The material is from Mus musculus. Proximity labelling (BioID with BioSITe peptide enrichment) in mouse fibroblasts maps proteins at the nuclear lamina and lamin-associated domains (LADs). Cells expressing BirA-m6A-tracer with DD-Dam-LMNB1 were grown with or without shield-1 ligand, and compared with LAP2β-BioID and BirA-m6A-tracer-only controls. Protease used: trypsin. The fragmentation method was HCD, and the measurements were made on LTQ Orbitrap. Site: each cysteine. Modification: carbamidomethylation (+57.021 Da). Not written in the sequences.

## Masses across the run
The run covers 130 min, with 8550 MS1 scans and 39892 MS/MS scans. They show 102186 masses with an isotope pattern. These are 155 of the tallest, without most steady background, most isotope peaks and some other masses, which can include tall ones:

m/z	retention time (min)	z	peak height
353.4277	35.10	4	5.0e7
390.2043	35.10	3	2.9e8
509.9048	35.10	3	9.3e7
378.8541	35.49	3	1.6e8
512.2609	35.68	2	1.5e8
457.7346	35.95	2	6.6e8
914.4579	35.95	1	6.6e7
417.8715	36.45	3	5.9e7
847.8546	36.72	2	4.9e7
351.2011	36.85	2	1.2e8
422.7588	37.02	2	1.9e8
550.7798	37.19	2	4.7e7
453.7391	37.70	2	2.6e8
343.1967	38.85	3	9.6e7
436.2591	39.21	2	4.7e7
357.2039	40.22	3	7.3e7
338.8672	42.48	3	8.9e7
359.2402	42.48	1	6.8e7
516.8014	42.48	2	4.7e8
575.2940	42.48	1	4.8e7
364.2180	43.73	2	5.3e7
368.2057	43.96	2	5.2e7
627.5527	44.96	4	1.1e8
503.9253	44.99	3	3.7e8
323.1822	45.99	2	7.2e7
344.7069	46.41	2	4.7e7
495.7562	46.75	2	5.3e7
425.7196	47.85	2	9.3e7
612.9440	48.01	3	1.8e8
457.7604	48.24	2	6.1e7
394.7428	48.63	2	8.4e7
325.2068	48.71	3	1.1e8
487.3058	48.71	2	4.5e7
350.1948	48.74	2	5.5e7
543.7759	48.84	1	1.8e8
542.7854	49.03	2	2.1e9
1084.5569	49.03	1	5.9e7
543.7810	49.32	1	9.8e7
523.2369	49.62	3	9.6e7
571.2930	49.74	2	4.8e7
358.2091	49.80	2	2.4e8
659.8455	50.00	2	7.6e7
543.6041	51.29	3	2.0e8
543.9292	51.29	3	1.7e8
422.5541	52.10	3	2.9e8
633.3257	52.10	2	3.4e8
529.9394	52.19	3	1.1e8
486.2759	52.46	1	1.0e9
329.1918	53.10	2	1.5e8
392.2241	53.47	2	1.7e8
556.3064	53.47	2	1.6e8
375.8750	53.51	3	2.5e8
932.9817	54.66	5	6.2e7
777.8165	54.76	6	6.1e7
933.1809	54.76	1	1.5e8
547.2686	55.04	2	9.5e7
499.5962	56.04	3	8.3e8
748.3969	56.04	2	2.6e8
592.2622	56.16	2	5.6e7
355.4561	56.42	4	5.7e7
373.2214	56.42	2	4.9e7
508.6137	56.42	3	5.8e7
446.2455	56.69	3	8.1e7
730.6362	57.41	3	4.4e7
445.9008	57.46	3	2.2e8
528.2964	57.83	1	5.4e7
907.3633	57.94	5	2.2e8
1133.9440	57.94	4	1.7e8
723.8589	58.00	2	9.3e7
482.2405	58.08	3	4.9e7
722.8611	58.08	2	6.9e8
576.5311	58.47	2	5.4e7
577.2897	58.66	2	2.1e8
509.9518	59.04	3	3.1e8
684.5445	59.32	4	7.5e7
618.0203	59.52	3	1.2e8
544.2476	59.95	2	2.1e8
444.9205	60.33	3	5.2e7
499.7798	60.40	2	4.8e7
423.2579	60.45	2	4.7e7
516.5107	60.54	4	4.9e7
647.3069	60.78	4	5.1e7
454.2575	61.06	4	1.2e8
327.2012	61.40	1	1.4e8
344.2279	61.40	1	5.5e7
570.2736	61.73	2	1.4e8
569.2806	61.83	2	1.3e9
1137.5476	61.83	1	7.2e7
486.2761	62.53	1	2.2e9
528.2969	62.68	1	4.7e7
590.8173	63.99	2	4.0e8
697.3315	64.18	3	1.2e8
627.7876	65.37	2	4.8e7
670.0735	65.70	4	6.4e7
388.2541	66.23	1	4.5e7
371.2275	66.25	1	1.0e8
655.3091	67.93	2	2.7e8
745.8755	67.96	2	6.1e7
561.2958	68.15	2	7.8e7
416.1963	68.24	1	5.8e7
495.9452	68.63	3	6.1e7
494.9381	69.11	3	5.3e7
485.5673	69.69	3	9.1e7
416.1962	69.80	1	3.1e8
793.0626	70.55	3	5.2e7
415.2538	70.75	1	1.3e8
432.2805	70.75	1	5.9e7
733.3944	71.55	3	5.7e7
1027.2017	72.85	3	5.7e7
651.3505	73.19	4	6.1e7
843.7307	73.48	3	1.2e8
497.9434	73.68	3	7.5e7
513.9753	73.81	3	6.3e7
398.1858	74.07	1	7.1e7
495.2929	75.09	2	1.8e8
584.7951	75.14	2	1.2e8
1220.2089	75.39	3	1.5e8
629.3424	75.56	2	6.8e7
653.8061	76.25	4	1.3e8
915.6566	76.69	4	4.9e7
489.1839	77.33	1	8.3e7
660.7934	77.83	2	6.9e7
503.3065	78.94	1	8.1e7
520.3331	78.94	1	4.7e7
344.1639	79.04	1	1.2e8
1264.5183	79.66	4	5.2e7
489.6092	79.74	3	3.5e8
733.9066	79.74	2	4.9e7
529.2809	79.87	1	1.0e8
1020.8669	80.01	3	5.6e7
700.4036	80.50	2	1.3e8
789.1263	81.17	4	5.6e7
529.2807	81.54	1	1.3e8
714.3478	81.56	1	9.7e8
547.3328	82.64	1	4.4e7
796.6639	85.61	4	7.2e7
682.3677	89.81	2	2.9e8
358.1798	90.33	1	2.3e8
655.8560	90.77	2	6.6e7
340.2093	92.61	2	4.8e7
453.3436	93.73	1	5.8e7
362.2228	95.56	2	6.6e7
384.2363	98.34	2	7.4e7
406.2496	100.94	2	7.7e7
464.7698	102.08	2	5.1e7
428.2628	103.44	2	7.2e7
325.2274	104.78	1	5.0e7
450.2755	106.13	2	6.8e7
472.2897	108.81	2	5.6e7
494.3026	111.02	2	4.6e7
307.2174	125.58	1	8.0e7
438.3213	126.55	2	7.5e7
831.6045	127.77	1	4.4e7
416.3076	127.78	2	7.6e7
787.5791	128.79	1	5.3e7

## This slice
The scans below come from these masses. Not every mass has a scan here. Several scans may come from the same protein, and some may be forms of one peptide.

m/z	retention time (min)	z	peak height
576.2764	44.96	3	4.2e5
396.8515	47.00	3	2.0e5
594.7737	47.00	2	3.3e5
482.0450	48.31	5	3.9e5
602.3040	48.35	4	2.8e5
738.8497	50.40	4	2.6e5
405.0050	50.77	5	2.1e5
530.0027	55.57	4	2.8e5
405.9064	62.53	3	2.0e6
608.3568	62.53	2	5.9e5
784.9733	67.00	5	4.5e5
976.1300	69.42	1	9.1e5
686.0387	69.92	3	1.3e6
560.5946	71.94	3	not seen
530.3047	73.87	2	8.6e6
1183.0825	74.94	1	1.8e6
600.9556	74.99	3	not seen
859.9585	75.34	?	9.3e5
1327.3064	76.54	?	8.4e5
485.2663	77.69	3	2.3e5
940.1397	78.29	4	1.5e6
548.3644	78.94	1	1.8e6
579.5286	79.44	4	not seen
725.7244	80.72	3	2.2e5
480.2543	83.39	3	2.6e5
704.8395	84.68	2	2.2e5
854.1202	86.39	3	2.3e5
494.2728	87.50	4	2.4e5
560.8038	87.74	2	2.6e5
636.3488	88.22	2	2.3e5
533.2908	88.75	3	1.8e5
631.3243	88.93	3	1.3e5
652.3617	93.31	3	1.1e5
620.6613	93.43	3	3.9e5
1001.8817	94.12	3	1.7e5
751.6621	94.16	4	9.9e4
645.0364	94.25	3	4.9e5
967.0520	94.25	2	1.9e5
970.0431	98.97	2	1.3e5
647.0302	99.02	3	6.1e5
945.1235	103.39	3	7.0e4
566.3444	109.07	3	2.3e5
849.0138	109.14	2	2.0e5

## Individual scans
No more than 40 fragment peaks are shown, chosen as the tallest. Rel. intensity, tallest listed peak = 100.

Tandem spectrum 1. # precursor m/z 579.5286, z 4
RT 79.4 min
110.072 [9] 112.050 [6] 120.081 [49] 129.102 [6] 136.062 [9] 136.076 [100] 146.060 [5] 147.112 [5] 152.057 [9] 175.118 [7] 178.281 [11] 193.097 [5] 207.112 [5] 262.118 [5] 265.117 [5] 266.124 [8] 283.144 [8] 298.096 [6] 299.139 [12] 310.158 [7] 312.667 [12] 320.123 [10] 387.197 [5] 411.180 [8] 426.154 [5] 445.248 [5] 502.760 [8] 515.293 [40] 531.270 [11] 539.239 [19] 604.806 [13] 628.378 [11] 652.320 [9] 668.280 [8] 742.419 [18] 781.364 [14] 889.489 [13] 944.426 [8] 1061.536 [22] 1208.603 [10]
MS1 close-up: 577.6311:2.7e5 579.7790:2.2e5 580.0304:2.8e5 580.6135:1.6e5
Proposed sequence: ICHQIEYYFGDFNLPRDK - 99%
Peak assignments: 147.112 y1 | 515.293 y4 | 628.378 y5 | 742.419 y6 | 889.489 y7 | 445.248 y7²⁺ | 502.760 y8²⁺ | 1061.536 y9 | 531.270 y9²⁺ | 1208.603 y10 | 604.806 y10²⁺ | 411.180 b3 | 539.239 b4 | 652.320 b5 | 781.364 b6 | 944.426 b7 | 129.102 y1-H2O | 262.118 int. FN | 266.124 int. HQ | 298.096 int. CH | 320.123 int. FGD | 426.154 int. CHQ | 110.072 H immonium | 120.081 F immonium | 136.076 Y immonium

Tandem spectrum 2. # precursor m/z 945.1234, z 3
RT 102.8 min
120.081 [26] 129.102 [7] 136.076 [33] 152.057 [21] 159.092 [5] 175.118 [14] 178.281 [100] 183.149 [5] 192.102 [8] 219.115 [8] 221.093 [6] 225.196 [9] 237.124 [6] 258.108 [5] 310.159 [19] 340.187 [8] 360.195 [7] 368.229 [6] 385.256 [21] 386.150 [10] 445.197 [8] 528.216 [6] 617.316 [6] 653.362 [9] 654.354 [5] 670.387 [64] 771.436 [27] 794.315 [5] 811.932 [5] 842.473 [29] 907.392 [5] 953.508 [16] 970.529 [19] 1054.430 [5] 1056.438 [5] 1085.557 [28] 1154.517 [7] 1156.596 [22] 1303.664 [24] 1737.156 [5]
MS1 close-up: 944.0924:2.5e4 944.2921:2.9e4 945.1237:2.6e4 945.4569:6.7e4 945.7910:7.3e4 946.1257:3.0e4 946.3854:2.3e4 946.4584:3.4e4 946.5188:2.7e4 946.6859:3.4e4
Proposed sequence: YTPCGAGSYTIM(ox)VLFADQATPTSPIR - 90%
Peak assignments: 175.118 y1 | 385.256 y3 | 670.387 y6 | 771.436 y7 | 842.473 y8 | 970.529 y9 | 1085.557 y10 | 1156.596 y11 | 1303.664 y12 | 794.315 b8 | 368.229 y3-NH3 | 653.362 y6-NH3 | 953.508 y9-NH3 | 237.124 a2 | 219.115 int. FA | 360.195 int. IM(ox)V | 386.150 int. PCGA | 120.081 F immonium | 136.076 Y immonium

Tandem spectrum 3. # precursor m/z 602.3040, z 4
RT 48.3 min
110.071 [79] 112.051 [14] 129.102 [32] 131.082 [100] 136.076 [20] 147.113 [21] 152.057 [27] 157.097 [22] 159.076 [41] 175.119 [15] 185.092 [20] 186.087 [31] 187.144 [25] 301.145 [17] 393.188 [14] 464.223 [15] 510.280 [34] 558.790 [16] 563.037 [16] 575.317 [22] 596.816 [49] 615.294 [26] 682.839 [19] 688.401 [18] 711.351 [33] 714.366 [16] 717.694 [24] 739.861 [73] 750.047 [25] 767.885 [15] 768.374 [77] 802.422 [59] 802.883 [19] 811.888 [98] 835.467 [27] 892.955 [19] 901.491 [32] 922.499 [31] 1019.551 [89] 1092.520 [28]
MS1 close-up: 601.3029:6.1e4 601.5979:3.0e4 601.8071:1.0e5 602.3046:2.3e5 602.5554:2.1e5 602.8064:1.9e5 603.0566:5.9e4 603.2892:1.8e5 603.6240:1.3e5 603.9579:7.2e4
Proposed sequence: SAPSAHAHLYSQHPSFLTQQAK - 90%
Peak assignments: 147.113 y1 | 575.317 y5 | 688.401 y6 | 835.467 y7 | 922.499 y8 | 1019.551 y9 | 510.280 y9²⁺ | 767.885 y13²⁺ | 892.955 y15²⁺ | 717.694 y19³⁺ | 750.047 y20³⁺ | 159.076 b2 | 129.102 y1-H2O | 131.082 a2 | 157.097 int. PS-CO | 185.092 int. PS | 393.188 int. PSAH | 464.223 int. PSAHA | 110.071 H immonium | 136.076 Y immonium

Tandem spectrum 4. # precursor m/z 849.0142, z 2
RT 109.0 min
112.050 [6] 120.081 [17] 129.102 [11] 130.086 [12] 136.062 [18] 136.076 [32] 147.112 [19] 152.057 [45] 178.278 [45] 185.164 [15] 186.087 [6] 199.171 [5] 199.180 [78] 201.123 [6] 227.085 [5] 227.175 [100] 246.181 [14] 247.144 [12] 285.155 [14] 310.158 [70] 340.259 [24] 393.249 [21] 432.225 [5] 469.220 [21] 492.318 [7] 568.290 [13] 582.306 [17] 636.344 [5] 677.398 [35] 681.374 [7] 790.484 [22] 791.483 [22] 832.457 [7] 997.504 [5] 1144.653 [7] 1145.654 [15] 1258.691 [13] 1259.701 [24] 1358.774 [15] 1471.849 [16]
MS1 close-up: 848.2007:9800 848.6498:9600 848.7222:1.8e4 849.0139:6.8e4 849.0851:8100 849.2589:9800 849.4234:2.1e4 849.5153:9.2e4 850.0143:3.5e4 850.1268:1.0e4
Proposed sequence: IILVNK(bio)LGQVFVK - 90%
Peak assignments: 147.112 y1 | 246.181 y2 | 393.249 y3 | 492.318 y4 | 677.398 y6 | 790.484 y7 | 1144.653 y8 | 1258.691 y9 | 227.175 b2 | 340.259 b3 | 129.102 y1-H2O | 130.086 y1-NH3 | 199.180 a2 | 186.087 int. GQ | 247.144 int. VF | 285.155 int. GQV | 432.225 int. GQVF | 469.220 int. NK(bio) | 568.290 int. VNK(bio) | 582.306 int. NK(bio)L | 681.374 int. LVNK(bio) | 120.081 F immonium | 791.483 y7+i

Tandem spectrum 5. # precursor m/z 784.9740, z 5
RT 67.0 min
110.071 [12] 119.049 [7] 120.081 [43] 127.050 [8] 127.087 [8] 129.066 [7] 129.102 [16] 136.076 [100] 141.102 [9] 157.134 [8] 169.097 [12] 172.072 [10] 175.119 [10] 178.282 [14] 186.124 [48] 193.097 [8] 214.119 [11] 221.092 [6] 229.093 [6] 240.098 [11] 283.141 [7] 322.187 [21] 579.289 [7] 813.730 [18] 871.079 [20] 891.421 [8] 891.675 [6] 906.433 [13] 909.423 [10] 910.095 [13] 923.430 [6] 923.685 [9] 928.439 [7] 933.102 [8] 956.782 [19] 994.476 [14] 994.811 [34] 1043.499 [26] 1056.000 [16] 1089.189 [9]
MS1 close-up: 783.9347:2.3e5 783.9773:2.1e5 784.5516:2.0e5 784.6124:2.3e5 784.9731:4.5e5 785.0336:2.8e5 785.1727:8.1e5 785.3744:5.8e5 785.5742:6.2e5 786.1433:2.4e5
Proposed sequence: NVEQGQHFLAADGDATRPNSSWTFTQRPTEQEFR - 90%
Peak assignments: 175.119 y1 | 322.187 y2 | 579.289 y4 | 906.433 y7 | 1056.000 y17²⁺ | 813.730 y20³⁺ | 871.079 y22³⁺ | 909.423 y23³⁺ | 933.102 y24³⁺ | 956.782 y25³⁺ | 994.476 y26³⁺ | 1043.499 y27³⁺ | 1089.189 y28³⁺ | 214.119 b2 | 186.124 a2 | 110.071 H immonium | 120.081 F immonium | 994.811 y26³⁺+i

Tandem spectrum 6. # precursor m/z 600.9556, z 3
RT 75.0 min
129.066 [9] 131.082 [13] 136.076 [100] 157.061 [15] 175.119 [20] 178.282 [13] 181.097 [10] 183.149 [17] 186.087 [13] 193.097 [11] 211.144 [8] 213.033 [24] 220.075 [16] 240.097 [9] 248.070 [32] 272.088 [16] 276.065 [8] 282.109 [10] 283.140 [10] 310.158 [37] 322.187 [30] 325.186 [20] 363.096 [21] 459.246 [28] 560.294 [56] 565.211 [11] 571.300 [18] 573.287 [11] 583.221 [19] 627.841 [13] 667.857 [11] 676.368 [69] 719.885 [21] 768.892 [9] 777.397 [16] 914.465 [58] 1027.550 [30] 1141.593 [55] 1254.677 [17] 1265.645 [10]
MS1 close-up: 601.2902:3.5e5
Proposed sequence: SCDSPLNLK(bio)THFR - 90%
Peak assignments: 175.119 y1 | 322.187 y2 | 459.246 y3 | 560.294 y4 | 914.465 y5 | 1027.550 y6 | 1141.593 y7 | 571.300 y7²⁺ | 1254.677 y8 | 627.841 y8²⁺ | 676.368 y9²⁺ | 719.885 y10²⁺ | 777.397 y11²⁺ | 248.070 b2 | 363.096 b3 | 667.857 y9-NH3²⁺ | 768.892 y11-NH3²⁺ | 220.075 a2 | 183.149 int. PL-CO | 211.144 int. PL | 276.065 int. CD | 325.186 int. PLN

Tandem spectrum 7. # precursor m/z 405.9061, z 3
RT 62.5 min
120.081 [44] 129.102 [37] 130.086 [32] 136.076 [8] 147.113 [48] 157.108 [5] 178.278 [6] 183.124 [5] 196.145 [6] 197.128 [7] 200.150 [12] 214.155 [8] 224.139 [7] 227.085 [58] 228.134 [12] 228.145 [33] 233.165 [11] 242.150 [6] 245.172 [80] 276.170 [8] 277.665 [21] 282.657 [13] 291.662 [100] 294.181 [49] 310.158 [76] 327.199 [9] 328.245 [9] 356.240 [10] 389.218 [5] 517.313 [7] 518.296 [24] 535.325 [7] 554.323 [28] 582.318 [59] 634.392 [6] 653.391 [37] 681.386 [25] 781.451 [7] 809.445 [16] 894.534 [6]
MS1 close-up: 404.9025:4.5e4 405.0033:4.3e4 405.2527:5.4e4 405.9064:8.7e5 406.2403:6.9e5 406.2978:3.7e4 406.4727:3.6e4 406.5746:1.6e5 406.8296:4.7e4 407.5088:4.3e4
Proposed sequence: RAK(bio)VQLFK - 90%
Peak assignments: 147.113 y1 | 294.181 y2 | 535.325 y4 | 634.392 y5 | 228.145 b2 | 582.318 b3 | 291.662 b3²⁺ | 681.386 b4 | 809.445 b5 | 129.102 y1-H2O | 130.086 y1-NH3 | 276.170 y2-H2O | 517.313 y4-H2O | 518.296 y4-NH3 | 282.657 b3-H2O²⁺ | 200.150 a2 | 554.323 a3 | 653.391 a4 | 781.451 a5 | 214.155 int. QL-CO | 228.134 int. VQ | 242.150 int. QL | 389.218 int. QLF | 120.081 F immonium

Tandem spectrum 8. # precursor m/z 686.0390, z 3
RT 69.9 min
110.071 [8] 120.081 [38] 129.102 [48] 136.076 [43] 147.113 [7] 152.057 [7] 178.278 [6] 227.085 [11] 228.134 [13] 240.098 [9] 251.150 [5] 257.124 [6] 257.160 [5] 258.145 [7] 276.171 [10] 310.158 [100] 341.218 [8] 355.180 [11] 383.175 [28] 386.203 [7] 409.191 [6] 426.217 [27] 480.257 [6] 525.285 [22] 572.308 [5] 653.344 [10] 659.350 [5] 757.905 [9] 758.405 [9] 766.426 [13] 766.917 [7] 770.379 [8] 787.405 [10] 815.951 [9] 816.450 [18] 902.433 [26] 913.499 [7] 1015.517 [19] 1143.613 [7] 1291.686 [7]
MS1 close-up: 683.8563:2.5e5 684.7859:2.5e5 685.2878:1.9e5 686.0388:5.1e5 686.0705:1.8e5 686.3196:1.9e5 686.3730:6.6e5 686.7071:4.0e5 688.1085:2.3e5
Proposed sequence: AK(bio)VQLFKIDQQQQQK - 75%
Peak assignments: 147.113 y1 | 659.350 y5 | 787.405 y6 | 902.433 y7 | 1015.517 y8 | 1143.613 y9 | 572.308 y9²⁺ | 815.951 y13²⁺ | 426.217 b2 | 525.285 b3 | 653.344 b4 | 766.426 b5 | 913.499 b6 | 129.102 y1-H2O | 257.160 y2-H2O | 258.145 y2-NH3 | 386.203 y3-NH3 | 770.379 y6-NH3 | 757.905 y12-NH3²⁺ | 409.191 b2-NH3 | 341.218 int. VQL | 120.081 F immonium | 758.405 y12-NH3²⁺+i | 816.450 y13²⁺+i

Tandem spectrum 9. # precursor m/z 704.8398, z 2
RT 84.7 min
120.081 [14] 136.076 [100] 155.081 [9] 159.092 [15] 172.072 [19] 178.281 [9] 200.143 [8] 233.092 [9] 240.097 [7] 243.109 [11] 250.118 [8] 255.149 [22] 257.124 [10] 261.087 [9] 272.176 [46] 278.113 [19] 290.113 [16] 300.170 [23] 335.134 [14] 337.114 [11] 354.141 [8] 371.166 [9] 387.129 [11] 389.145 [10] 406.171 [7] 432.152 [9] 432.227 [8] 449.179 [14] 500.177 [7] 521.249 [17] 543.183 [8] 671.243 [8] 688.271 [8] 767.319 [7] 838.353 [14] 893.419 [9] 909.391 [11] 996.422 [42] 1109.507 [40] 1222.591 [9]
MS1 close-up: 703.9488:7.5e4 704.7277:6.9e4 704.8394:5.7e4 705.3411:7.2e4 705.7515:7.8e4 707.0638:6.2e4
Proposed sequence: WLISAAMDCSVR - 99%
Peak assignments: 521.249 y4 | 767.319 y6 | 838.353 y7 | 909.391 y8 | 996.422 y9 | 1109.507 y10 | 1222.591 y11 | 300.170 b2 | 272.176 a2 | 159.092 W immonium

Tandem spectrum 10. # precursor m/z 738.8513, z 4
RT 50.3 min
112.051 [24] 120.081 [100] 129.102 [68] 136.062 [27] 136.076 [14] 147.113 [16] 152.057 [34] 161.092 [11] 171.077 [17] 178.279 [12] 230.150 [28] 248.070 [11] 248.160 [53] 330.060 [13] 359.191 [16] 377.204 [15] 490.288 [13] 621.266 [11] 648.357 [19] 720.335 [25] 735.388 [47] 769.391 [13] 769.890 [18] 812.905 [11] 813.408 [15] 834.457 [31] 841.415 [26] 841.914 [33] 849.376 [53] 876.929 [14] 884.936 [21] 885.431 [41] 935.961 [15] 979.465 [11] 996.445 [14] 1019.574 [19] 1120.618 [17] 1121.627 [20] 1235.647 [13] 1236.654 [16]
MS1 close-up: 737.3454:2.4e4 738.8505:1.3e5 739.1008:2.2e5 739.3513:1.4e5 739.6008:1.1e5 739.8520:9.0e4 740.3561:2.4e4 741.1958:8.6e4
Proposed sequence: TKSCSGVEFSTSGSSNTDTGKVSGTLETK - 99%
Peak assignments: 147.113 y1 | 248.160 y2 | 377.204 y3 | 490.288 y4 | 648.357 y6 | 735.388 y7 | 834.457 y8 | 1019.574 y10 | 1120.618 y11 | 1235.647 y12 | 769.391 y15²⁺ | 812.905 y16²⁺ | 841.415 y17²⁺ | 884.936 y18²⁺ | 230.150 b2 | 621.266 b6 | 720.335 b7 | 849.376 b8 | 996.445 b9 | 129.102 y1-H2O | 359.191 y3-H2O | 248.070 int. SC | 120.081 F immonium | 769.890 y15²⁺+i | 813.408 y16²⁺+i | 841.914 y17²⁺+i | 885.431 y18²⁺+i | 1121.627 y11+i | 1236.654 y12+i

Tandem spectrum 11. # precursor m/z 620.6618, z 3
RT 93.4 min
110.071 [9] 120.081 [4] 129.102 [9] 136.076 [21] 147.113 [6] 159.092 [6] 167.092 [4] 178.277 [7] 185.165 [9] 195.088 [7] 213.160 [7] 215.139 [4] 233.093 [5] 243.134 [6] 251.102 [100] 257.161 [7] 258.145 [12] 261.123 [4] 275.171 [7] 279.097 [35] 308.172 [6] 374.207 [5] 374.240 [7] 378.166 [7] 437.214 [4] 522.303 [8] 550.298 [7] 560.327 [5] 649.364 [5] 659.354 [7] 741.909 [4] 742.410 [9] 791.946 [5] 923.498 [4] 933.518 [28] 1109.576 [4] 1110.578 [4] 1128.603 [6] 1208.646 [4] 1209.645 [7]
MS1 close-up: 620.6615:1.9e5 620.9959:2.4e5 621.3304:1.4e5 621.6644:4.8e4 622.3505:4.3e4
Proposed sequence: DYVLELGHPYLWVQK - 99%
Peak assignments: 147.113 y1 | 275.171 y2 | 374.240 y3 | 933.518 y7 | 741.909 y12²⁺ | 279.097 b2 | 378.166 b3 | 129.102 y1-H2O | 257.161 y2-H2O | 258.145 y2-NH3 | 1110.578 y9-NH3 | 251.102 a2 | 167.092 int. GH-CO | 185.165 int. VL-CO | 195.088 int. GH | 213.160 int. VL | 215.139 int. LE-CO | 243.134 int. LE | 261.123 int. PY | 308.172 int. LGH | 374.207 int. PYL | 437.214 int. ELGH | 659.354 int. PYLWV | 110.071 H immonium | 136.076 Y immonium | 159.092 W immonium

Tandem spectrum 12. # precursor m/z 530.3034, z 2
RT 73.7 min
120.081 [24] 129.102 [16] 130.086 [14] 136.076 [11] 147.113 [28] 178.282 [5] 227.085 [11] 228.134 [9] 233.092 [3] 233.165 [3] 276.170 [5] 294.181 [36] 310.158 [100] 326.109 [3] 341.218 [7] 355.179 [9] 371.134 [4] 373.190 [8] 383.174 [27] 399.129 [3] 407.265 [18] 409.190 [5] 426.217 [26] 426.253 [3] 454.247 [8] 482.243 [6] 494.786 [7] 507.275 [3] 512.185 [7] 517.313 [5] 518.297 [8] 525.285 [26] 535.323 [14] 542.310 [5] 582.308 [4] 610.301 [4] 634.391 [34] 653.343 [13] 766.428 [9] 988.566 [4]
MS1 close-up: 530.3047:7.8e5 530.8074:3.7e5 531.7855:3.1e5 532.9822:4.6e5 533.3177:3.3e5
Compared with scan 7, the neutral mass is about 156.10 Da lighter. The peaks in common include that scan's y1, y2, y4 and y5. Shifted by that mass: scan 7's b3 to 426.217 (b2 here), b4 to 525.285 (b3 here), b5 to 653.343 (b4 here).
Proposed sequence: AK(bio)VQLFK - 90%
Peak assignments: 147.113 y1 | 294.181 y2 | 407.265 y3 | 535.323 y4 | 634.391 y5 | 988.566 y6 | 494.786 y6²⁺ | 426.217 b2 | 525.285 b3 | 653.343 b4 | 766.428 b5 | 129.102 y1-H2O | 130.086 y1-NH3 | 276.170 y2-H2O | 517.313 y4-H2O | 518.297 y4-NH3 | 409.190 b2-NH3 | 507.275 b3-H2O | 228.134 int. VQ | 341.218 int. VQL | 426.253 int. K(bio)V-CO | 454.247 int. K(bio)V | 582.308 int. K(bio)VQ | 120.081 F immonium

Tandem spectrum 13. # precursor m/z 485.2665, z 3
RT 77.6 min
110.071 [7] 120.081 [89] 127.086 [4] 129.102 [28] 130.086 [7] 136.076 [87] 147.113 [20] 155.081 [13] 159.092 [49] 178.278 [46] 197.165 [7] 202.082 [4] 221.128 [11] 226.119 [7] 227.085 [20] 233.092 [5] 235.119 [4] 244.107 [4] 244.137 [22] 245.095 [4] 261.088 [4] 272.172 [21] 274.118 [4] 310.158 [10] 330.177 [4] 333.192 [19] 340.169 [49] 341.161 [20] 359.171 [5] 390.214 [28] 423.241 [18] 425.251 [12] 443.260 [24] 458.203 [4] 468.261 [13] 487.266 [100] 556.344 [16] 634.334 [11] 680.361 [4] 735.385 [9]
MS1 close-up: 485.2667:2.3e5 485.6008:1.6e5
Proposed sequence: SNKLLYTFPGWK - 99%
Peak assignments: 147.113 y1 | 333.192 y2 | 390.214 y3 | 487.266 y4 | 244.137 y4²⁺ | 634.334 y5 | 735.385 y6 | 202.082 b2 | 330.177 b3 | 443.260 b4 | 556.344 b5 | 129.102 y1-H2O | 130.086 y1-NH3 | 425.251 b4-H2O | 127.086 int. PG-CO | 155.081 int. PG | 244.107 int. GW | 341.161 int. PGW | 120.081 F immonium | 136.076 Y immonium | 159.092 W immonium

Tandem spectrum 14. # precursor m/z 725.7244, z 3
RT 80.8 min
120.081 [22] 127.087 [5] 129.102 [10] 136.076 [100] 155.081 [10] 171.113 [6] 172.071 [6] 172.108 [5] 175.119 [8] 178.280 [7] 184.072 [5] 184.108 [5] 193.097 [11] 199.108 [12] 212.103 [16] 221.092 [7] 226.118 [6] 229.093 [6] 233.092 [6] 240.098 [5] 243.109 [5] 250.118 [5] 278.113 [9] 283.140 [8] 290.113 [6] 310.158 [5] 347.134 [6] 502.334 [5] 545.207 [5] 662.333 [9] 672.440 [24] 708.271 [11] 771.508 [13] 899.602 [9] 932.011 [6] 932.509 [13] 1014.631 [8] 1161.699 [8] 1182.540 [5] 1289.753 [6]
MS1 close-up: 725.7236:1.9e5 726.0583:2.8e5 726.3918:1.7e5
Proposed sequence: TPNPANQYQFDKVGILTLR - 99%
Peak assignments: 175.119 y1 | 502.334 y4 | 672.440 y6 | 771.508 y7 | 899.602 y8 | 1014.631 y9 | 1161.699 y10 | 1289.753 y11 | 932.011 y16²⁺ | 199.108 b2 | 171.113 a2 | 184.108 int. PN-CO | 212.103 int. PN | 243.109 int. NQ | 283.140 int. NPA | 120.081 F immonium | 136.076 Y immonium | 932.509 y16²⁺+i

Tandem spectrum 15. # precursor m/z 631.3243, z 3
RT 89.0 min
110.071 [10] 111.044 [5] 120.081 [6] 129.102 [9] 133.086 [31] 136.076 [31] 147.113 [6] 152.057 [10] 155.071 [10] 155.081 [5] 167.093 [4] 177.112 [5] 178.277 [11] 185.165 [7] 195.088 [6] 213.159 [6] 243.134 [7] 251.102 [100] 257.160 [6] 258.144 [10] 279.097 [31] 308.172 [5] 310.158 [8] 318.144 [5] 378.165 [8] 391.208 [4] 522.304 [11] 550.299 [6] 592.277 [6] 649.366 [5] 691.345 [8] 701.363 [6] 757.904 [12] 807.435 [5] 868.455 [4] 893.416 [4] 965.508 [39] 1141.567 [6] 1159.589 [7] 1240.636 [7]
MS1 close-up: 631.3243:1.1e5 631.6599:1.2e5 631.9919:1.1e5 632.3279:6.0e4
Against scan 11, the neutral mass is about 31.99 Da heavier. The peaks in common include that scan's b2, b3 and y1. Shifted by that mass, divided by the ion's charge: scan 11's y7 to 965.508, y12²⁺ to 757.904.
Proposed sequence: DYVLELGHPYLW(diox)VQK - 85%
Peak assignments: 147.113 y1 | 868.455 y6 | 965.508 y7 | 1159.589 y9 | 701.363 y11²⁺ | 757.904 y12²⁺ | 807.435 y13²⁺ | 279.097 b2 | 378.165 b3 | 129.102 y1-H2O | 257.160 y2-H2O | 258.144 y2-NH3 | 251.102 a2 | 167.093 int. GH-CO | 185.165 int. VL-CO | 195.088 int. GH | 213.159 int. VL | 243.134 int. LE | 308.172 int. LGH | 318.144 int. W(diox)V | 592.277 int. PYLW(diox) | 691.345 int. PYLW(diox)V | 110.071 H immonium | 136.076 Y immonium

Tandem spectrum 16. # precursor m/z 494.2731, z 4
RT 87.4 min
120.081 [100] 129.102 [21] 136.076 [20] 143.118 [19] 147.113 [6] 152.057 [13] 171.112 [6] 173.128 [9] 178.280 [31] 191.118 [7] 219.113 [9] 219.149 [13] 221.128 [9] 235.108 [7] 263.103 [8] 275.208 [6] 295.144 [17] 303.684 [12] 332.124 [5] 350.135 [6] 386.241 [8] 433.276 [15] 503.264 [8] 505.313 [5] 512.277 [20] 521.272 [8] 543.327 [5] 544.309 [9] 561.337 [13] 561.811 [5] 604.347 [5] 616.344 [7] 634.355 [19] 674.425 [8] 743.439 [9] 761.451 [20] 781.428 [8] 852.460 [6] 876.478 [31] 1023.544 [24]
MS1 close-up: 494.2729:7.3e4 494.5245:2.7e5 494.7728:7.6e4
Proposed sequence: TFKGSIFAVFDSIQSAKK - 99%
Peak assignments: 147.113 y1 | 275.208 y2 | 433.276 y4 | 561.337 y5 | 674.425 y6 | 761.451 y7 | 876.478 y8 | 1023.544 y9 | 512.277 y9²⁺ | 561.811 y10²⁺ | 521.272 b5 | 634.355 b6 | 781.428 b7 | 852.460 b8 | 129.102 y1-H2O | 543.327 y5-H2O | 544.309 y5-NH3 | 743.439 y7-H2O | 503.264 b5-H2O | 616.344 b6-H2O | 221.128 a2 | 143.118 int. AV-CO | 171.112 int. AV | 191.118 int. FA-CO | 219.113 int. FA | 235.108 int. FD-CO | 263.103 int. FD | 332.124 int. FDS-H2O | 350.135 int. FDS | 386.241 int. KGSI | 120.081 F immonium

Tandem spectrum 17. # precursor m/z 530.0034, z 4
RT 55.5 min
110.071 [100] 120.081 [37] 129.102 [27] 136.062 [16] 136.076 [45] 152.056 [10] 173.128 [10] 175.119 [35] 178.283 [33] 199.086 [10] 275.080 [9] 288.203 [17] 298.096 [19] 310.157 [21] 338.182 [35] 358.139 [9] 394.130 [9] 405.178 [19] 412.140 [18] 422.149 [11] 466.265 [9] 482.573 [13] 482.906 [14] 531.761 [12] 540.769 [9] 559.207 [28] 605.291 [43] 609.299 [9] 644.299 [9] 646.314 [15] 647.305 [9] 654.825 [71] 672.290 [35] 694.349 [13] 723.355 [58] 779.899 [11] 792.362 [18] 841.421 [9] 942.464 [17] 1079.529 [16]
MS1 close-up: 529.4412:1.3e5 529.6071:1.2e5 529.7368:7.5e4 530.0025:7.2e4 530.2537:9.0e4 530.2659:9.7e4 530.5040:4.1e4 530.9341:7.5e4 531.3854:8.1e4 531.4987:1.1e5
Proposed sequence: HCNFLHVFRNPNNEYR - 99%
Peak assignments: 175.119 y1 | 338.182 y2 | 792.362 y6 | 531.761 y8²⁺ | 605.291 y9²⁺ | 654.825 y10²⁺ | 723.355 y11²⁺ | 482.573 y11³⁺ | 779.899 y12²⁺ | 298.096 b2 | 412.140 b3 | 559.207 b4 | 672.290 b5 | 405.178 b6²⁺ | 646.314 y10-NH3²⁺ | 394.130 b3-H2O | 644.299 a5 | 275.080 int. CN | 422.149 int. CNF | 110.071 H immonium | 120.081 F immonium | 136.076 Y immonium | 482.906 y11³⁺+i

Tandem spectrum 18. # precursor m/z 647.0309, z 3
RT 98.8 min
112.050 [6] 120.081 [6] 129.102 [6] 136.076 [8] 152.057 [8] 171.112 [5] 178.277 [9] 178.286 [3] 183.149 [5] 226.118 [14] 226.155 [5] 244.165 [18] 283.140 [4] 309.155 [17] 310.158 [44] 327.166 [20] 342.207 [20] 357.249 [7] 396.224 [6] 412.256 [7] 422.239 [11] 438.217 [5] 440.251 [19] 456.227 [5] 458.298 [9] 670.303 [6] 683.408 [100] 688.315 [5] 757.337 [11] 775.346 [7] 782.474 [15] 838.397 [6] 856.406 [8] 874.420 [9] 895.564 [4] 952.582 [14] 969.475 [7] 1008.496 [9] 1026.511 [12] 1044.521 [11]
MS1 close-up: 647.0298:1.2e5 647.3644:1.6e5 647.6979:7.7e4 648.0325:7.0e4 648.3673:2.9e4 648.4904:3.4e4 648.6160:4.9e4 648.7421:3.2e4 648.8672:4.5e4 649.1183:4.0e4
Proposed sequence: TMTK(bio)SVLGLVPQTLPK - 90%
Peak assignments: 244.165 y2 | 357.249 y3 | 458.298 y4 | 683.408 y6 | 342.207 y6²⁺ | 782.474 y7 | 895.564 y8 | 952.582 y9 | 688.315 b4 | 775.346 b5 | 874.420 b6 | 1044.521 b8 | 129.102 y1-H2O | 226.155 y2-H2O | 670.303 b4-H2O | 757.337 b5-H2O | 856.406 b6-H2O | 1026.511 b8-H2O | 171.112 int. LG | 226.118 int. PQ | 309.155 int. PQT-H2O | 327.166 int. PQT | 438.217 int. TK(bio)-H2O | 440.251 int. PQTL | 456.227 int. TK(bio)

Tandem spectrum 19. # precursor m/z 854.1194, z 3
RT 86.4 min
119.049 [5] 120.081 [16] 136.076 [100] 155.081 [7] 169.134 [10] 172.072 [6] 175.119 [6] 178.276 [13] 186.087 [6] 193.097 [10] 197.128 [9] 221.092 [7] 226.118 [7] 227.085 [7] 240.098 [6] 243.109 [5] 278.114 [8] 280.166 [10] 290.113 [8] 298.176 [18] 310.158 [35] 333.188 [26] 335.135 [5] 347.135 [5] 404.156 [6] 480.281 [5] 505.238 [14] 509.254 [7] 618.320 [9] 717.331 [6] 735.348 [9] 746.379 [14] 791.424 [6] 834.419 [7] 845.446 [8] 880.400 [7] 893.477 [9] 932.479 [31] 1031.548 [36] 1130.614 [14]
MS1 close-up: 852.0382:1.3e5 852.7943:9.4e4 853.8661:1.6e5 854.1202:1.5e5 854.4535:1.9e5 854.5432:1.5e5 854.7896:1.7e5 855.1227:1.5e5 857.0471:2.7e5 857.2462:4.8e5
Proposed sequence: LSPVTPTPEGPK(bio)VVSVQLGDGTR - 90%
Peak assignments: 175.119 y1 | 333.188 y3 | 505.238 y5 | 618.320 y6 | 746.379 y7 | 845.446 y8 | 932.479 y9 | 1031.548 y10 | 1130.614 y11 | 791.424 y13²⁺ | 298.176 b3 | 280.166 b3-H2O | 480.281 b5-H2O | 509.254 int. GPK(bio) | 735.348 int. PEGPK(bio) | 834.419 int. PEGPK(bio)V

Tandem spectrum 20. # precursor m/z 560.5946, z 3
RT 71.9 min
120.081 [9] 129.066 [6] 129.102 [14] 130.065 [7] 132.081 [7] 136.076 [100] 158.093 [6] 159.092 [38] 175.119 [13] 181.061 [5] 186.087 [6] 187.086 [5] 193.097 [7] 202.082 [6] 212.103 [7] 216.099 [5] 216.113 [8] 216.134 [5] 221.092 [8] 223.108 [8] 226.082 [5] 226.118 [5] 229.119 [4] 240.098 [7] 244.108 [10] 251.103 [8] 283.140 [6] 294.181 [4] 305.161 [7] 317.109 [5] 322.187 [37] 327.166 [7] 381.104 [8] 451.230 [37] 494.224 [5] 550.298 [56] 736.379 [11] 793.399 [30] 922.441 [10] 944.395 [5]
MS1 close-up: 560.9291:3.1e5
Proposed sequence: YSKDYTEGWVEFR - 99%
Peak assignments: 175.119 y1 | 322.187 y2 | 451.230 y3 | 226.118 y3²⁺ | 550.298 y4 | 736.379 y5 | 793.399 y6 | 922.441 y7 | 251.103 b2 | 494.224 b4 | 944.395 b8 | 158.093 y1-NH3 | 305.161 y2-NH3 | 223.108 a2 | 216.113 int. GW-CO | 216.134 int. SK | 229.119 int. VE | 244.108 int. GW | 120.081 F immonium | 136.076 Y immonium | 159.092 W immonium

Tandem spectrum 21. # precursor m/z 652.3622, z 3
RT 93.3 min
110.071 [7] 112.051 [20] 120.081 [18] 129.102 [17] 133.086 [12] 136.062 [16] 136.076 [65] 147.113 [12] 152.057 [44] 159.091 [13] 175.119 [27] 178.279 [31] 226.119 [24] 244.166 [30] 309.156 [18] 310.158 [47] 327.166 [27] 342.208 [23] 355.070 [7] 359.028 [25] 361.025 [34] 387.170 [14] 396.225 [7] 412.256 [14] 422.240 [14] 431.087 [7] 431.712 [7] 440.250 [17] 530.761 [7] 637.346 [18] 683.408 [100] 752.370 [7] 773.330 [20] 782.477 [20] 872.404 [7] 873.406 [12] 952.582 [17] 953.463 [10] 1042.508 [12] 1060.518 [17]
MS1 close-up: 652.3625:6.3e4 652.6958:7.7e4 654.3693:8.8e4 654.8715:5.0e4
Proposed sequence: TM(ox)TK(bio)SVLGLVPQTLPK - 35%
Peak assignments: 147.113 y1 | 244.166 y2 | 683.408 y6 | 342.208 y6²⁺ | 782.477 y7 | 952.582 y9 | 1060.518 b8 | 530.761 b8²⁺ | 129.102 y1-H2O | 773.330 b5-H2O | 387.170 b5-H2O²⁺ | 872.404 b6-H2O | 1042.508 b8-H2O | 309.156 int. PQT-H2O | 327.166 int. PQT | 440.250 int. PQTL

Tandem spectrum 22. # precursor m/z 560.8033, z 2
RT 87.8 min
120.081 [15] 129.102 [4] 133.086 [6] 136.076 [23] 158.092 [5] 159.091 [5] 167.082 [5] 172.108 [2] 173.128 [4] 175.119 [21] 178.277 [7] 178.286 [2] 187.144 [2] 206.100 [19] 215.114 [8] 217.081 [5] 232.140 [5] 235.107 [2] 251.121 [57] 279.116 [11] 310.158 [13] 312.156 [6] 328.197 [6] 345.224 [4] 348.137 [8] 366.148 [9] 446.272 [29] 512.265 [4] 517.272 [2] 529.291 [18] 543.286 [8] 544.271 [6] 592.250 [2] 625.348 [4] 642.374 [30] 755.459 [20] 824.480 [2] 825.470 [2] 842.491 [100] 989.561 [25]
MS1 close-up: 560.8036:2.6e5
Proposed sequence: MFSLLK(bio)R - 90%
Peak assignments: 175.119 y1 | 529.291 y2 | 642.374 y3 | 755.459 y4 | 842.491 y5 | 989.561 y6 | 279.116 b2 | 366.148 b3 | 158.092 y1-NH3 | 512.265 y2-NH3 | 625.348 y3-NH3 | 824.480 y5-H2O | 825.470 y5-NH3 | 348.137 b3-H2O | 251.121 a2 | 235.107 int. FS | 120.081 F immonium

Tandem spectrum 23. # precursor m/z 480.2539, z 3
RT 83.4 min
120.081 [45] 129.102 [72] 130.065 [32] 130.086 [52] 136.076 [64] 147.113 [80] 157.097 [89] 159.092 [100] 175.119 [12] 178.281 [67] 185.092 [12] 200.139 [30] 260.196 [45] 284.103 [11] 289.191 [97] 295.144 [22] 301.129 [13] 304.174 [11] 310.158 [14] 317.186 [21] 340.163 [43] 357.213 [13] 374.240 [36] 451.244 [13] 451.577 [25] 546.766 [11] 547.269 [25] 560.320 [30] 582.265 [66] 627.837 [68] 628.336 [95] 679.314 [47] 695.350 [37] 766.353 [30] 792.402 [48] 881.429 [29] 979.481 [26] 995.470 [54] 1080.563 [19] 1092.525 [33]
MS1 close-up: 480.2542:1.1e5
Proposed sequence: SPFRYDLWNLK - 99%
Peak assignments: 147.113 y1 | 260.196 y2 | 374.240 y3 | 560.320 y4 | 627.837 y9²⁺ | 451.244 y10³⁺ | 185.092 b2 | 766.353 b6 | 129.102 y1-H2O | 130.086 y1-NH3 | 357.213 y3-NH3 | 157.097 a2 | 301.129 int. WN | 582.265 int. FRYD | 792.402 int. PFRYDL | 120.081 F immonium | 136.076 Y immonium | 159.092 W immonium | 628.336 y9²⁺+i

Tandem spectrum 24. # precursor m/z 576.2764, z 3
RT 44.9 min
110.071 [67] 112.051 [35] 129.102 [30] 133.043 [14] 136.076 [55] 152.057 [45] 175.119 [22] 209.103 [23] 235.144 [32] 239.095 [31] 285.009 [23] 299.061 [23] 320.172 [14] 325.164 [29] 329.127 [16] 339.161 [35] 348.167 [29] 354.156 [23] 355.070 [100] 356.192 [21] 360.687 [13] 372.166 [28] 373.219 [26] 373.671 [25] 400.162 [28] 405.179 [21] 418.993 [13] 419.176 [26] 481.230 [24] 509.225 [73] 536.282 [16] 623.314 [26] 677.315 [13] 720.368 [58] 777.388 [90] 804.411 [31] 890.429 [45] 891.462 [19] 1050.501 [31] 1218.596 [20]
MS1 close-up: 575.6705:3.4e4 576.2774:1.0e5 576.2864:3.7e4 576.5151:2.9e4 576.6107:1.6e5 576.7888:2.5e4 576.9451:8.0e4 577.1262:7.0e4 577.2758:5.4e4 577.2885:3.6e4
Proposed sequence: HAYHPACLGPSYPTR - 99%
Peak assignments: 175.119 y1 | 373.219 y3 | 536.282 y4 | 623.314 y5 | 720.368 y6 | 360.687 y6²⁺ | 777.388 y7 | 1050.501 y9 | 1218.596 y11 | 209.103 b2 | 372.166 b3 | 509.225 b4 | 677.315 b6 | 339.161 b6²⁺ | 419.176 b7²⁺ | 356.192 y3-NH3 | 354.156 b3-H2O | 481.230 a4 | 329.127 int. PAC | 405.179 int. GPSY | 110.071 H immonium | 133.043 C(cam) immonium | 136.076 Y immonium

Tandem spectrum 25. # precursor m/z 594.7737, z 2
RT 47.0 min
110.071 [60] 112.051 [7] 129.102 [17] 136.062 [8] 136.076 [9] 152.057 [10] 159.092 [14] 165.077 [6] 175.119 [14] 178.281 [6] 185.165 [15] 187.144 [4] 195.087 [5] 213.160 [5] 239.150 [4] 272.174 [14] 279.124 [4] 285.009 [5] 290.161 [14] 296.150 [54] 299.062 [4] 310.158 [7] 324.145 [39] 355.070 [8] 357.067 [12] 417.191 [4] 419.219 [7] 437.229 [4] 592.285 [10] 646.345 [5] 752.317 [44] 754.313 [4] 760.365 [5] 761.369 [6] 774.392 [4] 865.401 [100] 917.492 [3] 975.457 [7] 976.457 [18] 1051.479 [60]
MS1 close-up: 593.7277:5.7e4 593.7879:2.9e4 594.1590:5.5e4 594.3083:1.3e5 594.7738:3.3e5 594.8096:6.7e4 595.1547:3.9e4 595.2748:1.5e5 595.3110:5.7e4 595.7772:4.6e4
Proposed sequence: HWICSACVR - 99%
Peak assignments: 175.119 y1 | 592.285 y5 | 752.317 y6 | 865.401 y7 | 1051.479 y8 | 324.145 b2 | 437.229 b3 | 417.191 y3-NH3 | 419.219 b3-H2O | 296.150 a2 | 110.071 H immonium | 159.092 W immonium

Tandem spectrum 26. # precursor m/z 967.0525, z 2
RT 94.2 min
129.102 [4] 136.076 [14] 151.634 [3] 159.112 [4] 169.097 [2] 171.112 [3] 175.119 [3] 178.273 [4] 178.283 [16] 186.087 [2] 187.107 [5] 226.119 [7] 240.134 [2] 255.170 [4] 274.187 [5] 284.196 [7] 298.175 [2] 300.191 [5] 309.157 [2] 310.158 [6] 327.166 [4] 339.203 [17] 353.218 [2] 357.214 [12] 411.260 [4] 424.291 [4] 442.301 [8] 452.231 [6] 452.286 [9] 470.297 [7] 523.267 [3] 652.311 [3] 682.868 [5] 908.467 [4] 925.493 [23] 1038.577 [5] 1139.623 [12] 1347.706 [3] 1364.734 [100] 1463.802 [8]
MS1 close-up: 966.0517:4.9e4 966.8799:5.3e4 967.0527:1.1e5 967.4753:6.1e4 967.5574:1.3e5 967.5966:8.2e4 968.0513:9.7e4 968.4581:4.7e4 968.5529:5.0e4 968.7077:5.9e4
Proposed sequence: SVLGLVPQTLPK(bio)AEVR - 90%
Peak assignments: 175.119 y1 | 274.187 y2 | 925.493 y6 | 1038.577 y7 | 1139.623 y8 | 1364.734 y10 | 682.868 y10²⁺ | 1463.802 y11 | 187.107 b2 | 300.191 b3 | 357.214 b4 | 470.297 b5 | 908.467 y6-NH3 | 1347.706 y10-NH3 | 169.097 b2-H2O | 339.203 b4-H2O | 452.286 b5-H2O | 159.112 a2 | 442.301 a5 | 171.112 int. LG | 226.119 int. PQ | 284.196 int. LGL | 309.157 int. PQT-H2O | 327.166 int. PQT | 452.231 int. PK(bio) | 523.267 int. PK(bio)A | 652.311 int. PK(bio)AE

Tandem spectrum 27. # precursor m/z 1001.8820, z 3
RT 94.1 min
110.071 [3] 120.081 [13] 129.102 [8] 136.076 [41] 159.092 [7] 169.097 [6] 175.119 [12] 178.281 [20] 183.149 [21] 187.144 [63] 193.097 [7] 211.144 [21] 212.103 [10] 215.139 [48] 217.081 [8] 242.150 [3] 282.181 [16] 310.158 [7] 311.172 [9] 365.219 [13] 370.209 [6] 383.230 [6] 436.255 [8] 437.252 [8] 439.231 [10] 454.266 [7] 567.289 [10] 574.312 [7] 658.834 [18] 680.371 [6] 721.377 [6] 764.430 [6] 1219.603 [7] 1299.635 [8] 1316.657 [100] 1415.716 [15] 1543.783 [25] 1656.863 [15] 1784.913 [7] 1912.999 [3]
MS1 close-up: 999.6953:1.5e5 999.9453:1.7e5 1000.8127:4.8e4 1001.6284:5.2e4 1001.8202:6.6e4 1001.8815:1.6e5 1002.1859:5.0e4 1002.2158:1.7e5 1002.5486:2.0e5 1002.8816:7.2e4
Proposed sequence: TIIPLATAPNVQQIQVPGSK(bio)FHYVR - 90%
Peak assignments: 175.119 y1 | 437.252 y3 | 574.312 y4 | 721.377 y5 | 1219.603 y8 | 1316.657 y9 | 658.834 y9²⁺ | 1415.716 y10 | 1543.783 y11 | 1656.863 y12 | 1784.913 y13 | 1912.999 y14 | 215.139 b2 | 1299.635 y9-NH3 | 187.144 a2 | 169.097 int. AP | 183.149 int. IP-CO | 211.144 int. IP | 212.103 int. PN | 242.150 int. QI | 282.181 int. PLA | 311.172 int. PNV | 370.209 int. QQI | 383.230 int. PLAT | 439.231 int. PNVQ | 454.266 int. PLATA | 567.289 int. PNVQQ | 680.371 int. PNVQQI | 110.071 H immonium | 120.081 F immonium | 136.076 Y immonium

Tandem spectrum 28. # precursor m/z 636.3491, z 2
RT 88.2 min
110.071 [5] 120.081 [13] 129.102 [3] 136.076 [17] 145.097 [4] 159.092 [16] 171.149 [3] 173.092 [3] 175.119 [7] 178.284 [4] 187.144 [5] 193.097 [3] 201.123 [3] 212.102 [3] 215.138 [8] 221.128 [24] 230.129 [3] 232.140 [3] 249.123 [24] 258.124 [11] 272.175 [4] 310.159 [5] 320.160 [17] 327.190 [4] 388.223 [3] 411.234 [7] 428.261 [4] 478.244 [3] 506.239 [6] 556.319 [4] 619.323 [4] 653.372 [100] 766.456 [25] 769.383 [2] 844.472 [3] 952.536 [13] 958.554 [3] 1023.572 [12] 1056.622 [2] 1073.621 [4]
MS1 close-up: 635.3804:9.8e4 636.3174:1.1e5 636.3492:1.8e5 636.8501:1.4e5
Proposed sequence: TFAWLPGAPGVR - 99%
Peak assignments: 175.119 y1 | 428.261 y4 | 556.319 y6 | 653.372 y7 | 327.190 y7²⁺ | 766.456 y8 | 952.536 y9 | 1023.572 y10 | 249.123 b2 | 320.160 b3 | 506.239 b4 | 619.323 b5 | 411.234 y4-NH3 | 221.128 a2 | 478.244 a4 | 230.129 int. AW-CO | 258.124 int. AW | 120.081 F immonium | 159.092 W immonium

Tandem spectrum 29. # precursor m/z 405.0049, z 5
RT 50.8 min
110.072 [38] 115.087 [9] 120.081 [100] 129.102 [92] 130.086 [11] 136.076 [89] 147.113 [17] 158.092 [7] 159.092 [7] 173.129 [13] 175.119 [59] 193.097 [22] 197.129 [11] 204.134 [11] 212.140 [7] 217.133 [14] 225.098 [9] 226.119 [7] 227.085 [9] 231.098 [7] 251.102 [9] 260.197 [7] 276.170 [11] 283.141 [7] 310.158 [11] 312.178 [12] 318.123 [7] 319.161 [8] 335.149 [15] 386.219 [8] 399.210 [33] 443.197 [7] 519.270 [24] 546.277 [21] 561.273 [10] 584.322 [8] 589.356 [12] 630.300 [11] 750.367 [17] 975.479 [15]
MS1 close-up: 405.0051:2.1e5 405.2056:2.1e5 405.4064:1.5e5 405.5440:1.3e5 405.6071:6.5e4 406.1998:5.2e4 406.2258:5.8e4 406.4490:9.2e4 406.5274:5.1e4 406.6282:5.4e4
Proposed sequence: MKPFKYNHPQGFFSHR - 90%
Peak assignments: 175.119 y1 | 312.178 y2 | 399.210 y3 | 546.277 y4 | 750.367 y6 | 975.479 y8 | 158.092 y1-NH3 | 225.098 int. SH | 226.119 int. PQ | 276.170 int. FK | 283.141 int. PQG | 110.072 H immonium | 120.081 F immonium | 136.076 Y immonium

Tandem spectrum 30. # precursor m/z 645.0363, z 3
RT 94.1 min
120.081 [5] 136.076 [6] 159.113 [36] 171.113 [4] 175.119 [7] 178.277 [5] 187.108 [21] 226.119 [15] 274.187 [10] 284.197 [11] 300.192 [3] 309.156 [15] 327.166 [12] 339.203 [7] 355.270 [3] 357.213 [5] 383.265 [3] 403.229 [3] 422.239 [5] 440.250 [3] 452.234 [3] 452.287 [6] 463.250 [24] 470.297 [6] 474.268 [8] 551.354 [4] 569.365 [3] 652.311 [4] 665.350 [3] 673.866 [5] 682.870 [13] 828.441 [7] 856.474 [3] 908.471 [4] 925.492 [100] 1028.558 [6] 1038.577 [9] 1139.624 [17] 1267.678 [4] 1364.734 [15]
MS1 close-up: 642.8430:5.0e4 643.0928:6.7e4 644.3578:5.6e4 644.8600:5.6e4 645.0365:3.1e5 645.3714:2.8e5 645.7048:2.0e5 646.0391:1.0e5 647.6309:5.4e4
Same neutral mass as scan 26, at another charge and at about the same time. Shared peaks include that scan's b5, y1, y2, y6, y7, y8, y10 and y10²⁺.
Proposed sequence: SVLGLVPQTLPK(bio)AEVR - 90%
Peak assignments: 175.119 y1 | 274.187 y2 | 403.229 y3 | 474.268 y4 | 828.441 y5 | 925.492 y6 | 463.250 y6²⁺ | 1038.577 y7 | 1139.624 y8 | 1267.678 y9 | 1364.734 y10 | 682.870 y10²⁺ | 187.108 b2 | 300.192 b3 | 357.213 b4 | 470.297 b5 | 569.365 b6 | 908.471 y6-NH3 | 673.866 y10-H2O²⁺ | 339.203 b4-H2O | 452.287 b5-H2O | 551.354 b6-H2O | 159.113 a2 | 171.113 int. LG | 226.119 int. PQ | 284.197 int. LGL | 309.156 int. PQT-H2O | 327.166 int. PQT | 383.265 int. VLGL | 440.250 int. PQTL | 452.234 int. PK(bio) | 652.311 int. PK(bio)AE

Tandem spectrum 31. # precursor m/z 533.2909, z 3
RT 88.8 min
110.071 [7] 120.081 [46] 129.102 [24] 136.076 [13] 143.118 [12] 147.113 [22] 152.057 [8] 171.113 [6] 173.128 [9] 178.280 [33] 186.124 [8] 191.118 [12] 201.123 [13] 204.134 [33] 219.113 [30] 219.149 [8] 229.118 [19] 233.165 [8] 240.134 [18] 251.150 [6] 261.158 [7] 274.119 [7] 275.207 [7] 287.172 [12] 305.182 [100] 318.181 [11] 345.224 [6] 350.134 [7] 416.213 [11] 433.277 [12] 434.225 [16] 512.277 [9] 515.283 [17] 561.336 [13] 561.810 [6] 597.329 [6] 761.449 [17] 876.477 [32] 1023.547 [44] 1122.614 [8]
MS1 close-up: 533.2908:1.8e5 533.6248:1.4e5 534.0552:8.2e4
Against scan 16, this peptide measures about 376.21 Da lighter. The peaks in common include scan 16's y2, y4, y5, y7, y8, y9, y9²⁺ and y10²⁺.
Proposed sequence: GSIFAVFDSIQSAKK - 99%
Peak assignments: 147.113 y1 | 275.207 y2 | 433.277 y4 | 561.336 y5 | 761.449 y7 | 876.477 y8 | 1023.547 y9 | 512.277 y9²⁺ | 1122.614 y10 | 561.810 y10²⁺ | 597.329 y11²⁺ | 129.102 y1-H2O | 240.134 b3-H2O | 287.172 int. SAK | 318.181 int. FAV | 350.134 int. FDS | 416.213 int. SIQS | 120.081 F immonium

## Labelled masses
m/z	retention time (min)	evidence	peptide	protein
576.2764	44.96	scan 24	HAYHPACLGPSYPTR	Kmt2b
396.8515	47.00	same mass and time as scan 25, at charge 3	HWICSACVR	Kmt2b
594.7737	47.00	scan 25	HWICSACVR	Kmt2b
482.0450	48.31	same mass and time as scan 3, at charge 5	SAPSAHAHLYSQHPSFLTQQAK	Znf687
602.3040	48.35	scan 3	SAPSAHAHLYSQHPSFLTQQAK	Znf687
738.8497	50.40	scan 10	TKSCSGVEFSTSGSSNTDTGKVSGTLETK	Vdac2
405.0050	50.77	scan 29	MKPFKYNHPQGFFSHR	Thoc5
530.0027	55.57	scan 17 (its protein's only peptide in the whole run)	HCNFLHVFRNPNNEYR	Zrsr2 (rests on one peptide)
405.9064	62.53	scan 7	RAK(bio)VQLFK	Kmt2b
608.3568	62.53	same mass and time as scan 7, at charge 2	RAK(bio)VQLFK	Kmt2b
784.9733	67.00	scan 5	NVEQGQHFLAADGDATRPNSSWTFTQRPTEQEFR	Abt1
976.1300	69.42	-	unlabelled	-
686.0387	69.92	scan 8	AK(bio)VQLFKIDQQQQQK (uncertain)	Kmt2b, if the peptide is right
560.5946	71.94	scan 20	YSKDYTEGWVEFR	Abt1
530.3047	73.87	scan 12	AK(bio)VQLFK	Kmt2b
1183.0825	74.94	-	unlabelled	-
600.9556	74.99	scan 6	SCDSPLNLK(bio)THFR	Znf687
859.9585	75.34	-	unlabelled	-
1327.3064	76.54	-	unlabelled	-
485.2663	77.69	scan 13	SNKLLYTFPGWK	Wdr36
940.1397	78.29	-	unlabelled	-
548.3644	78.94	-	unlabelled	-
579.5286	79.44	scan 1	ICHQIEYYFGDFNLPRDK	Ssb
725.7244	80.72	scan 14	TPNPANQYQFDKVGILTLR	Thoc5
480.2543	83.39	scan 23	SPFRYDLWNLK	Abt1
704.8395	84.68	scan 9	WLISAAMDCSVR	Wdr36
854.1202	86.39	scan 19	LSPVTPTPEGPK(bio)VVSVQLGDGTR	Znf687
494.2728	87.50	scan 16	TFKGSIFAVFDSIQSAKK	Ssb
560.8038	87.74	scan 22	MFSLLK(bio)R	Kmt2b
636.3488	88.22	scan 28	TFAWLPGAPGVR	Kmt2b
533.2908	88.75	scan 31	GSIFAVFDSIQSAKK	Ssb
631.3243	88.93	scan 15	DYVLELGHPYLW(diox)VQK	Thoc5
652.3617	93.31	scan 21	TM(ox)TK(bio)SVLGLVPQTLPK (only a guess)	Znf687, if the peptide is right
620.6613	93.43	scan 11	DYVLELGHPYLWVQK	Thoc5
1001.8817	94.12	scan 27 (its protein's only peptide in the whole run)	TIIPLATAPNVQQIQVPGSK(bio)FHYVR	Lin54 (rests on one peptide)
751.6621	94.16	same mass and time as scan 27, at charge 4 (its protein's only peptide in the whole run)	TIIPLATAPNVQQIQVPGSK(bio)FHYVR	Lin54 (rests on one peptide)
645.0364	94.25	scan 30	SVLGLVPQTLPK(bio)AEVR	Znf687
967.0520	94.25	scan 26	SVLGLVPQTLPK(bio)AEVR	Znf687
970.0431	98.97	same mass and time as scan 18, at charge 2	TMTK(bio)SVLGLVPQTLPK	Znf687
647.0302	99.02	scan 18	TMTK(bio)SVLGLVPQTLPK	Znf687
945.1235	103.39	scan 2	YTPCGAGSYTIM(ox)VLFADQATPTSPIR	Flna
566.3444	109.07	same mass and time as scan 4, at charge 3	IILVNK(bio)LGQVFVK	Kmt2b
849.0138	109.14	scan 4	IILVNK(bio)LGQVFVK	Kmt2b

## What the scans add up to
- Scans 1, 16 and 31: 3 peptides of Lupus La protein homolog (Ssb, P32067). These scans cover residues 17-34 and 149-166 of its 415 residues.
- Scans 3, 6, 18, 19, 26 and 30: 5 peptides of Zinc finger protein 687 (Znf687, Q9D2D7). These scans cover residues 373-395, 436-455, 803-824 and 1208-1220 of its 1237 residues. Scan 21 may belong here too.
- Scans 4, 7, 12, 22, 24, 25 and 28: 7 peptides of Histone-lysine N-methyltransferase 2B (Kmt2b, O08550). These scans cover residues 797-810, 1279-1293, 1300-1308, 2158-2169 and 2187-2199 of its 2713 residues. Scan 8 may belong here too.
- Scans 5, 20 and 23: 3 peptides of Activator of basal transcription 1 (Abt1, Q9QYL7). These scans cover residues 104-116, 139-149 and 191-224 of its 269 residues.
- Scans 9 and 13: 2 peptides of WD repeat domain 36 (Wdr36, Q3TAQ9). These scans cover residues 183-194 and 584-595 of its 899 residues.
- Scans 11, 14, 15 and 29: 3 peptides of THO complex subunit 5 homolog (Thoc5, Q8BKT7). These scans cover residues 413-446 and 668-683 of its 683 residues.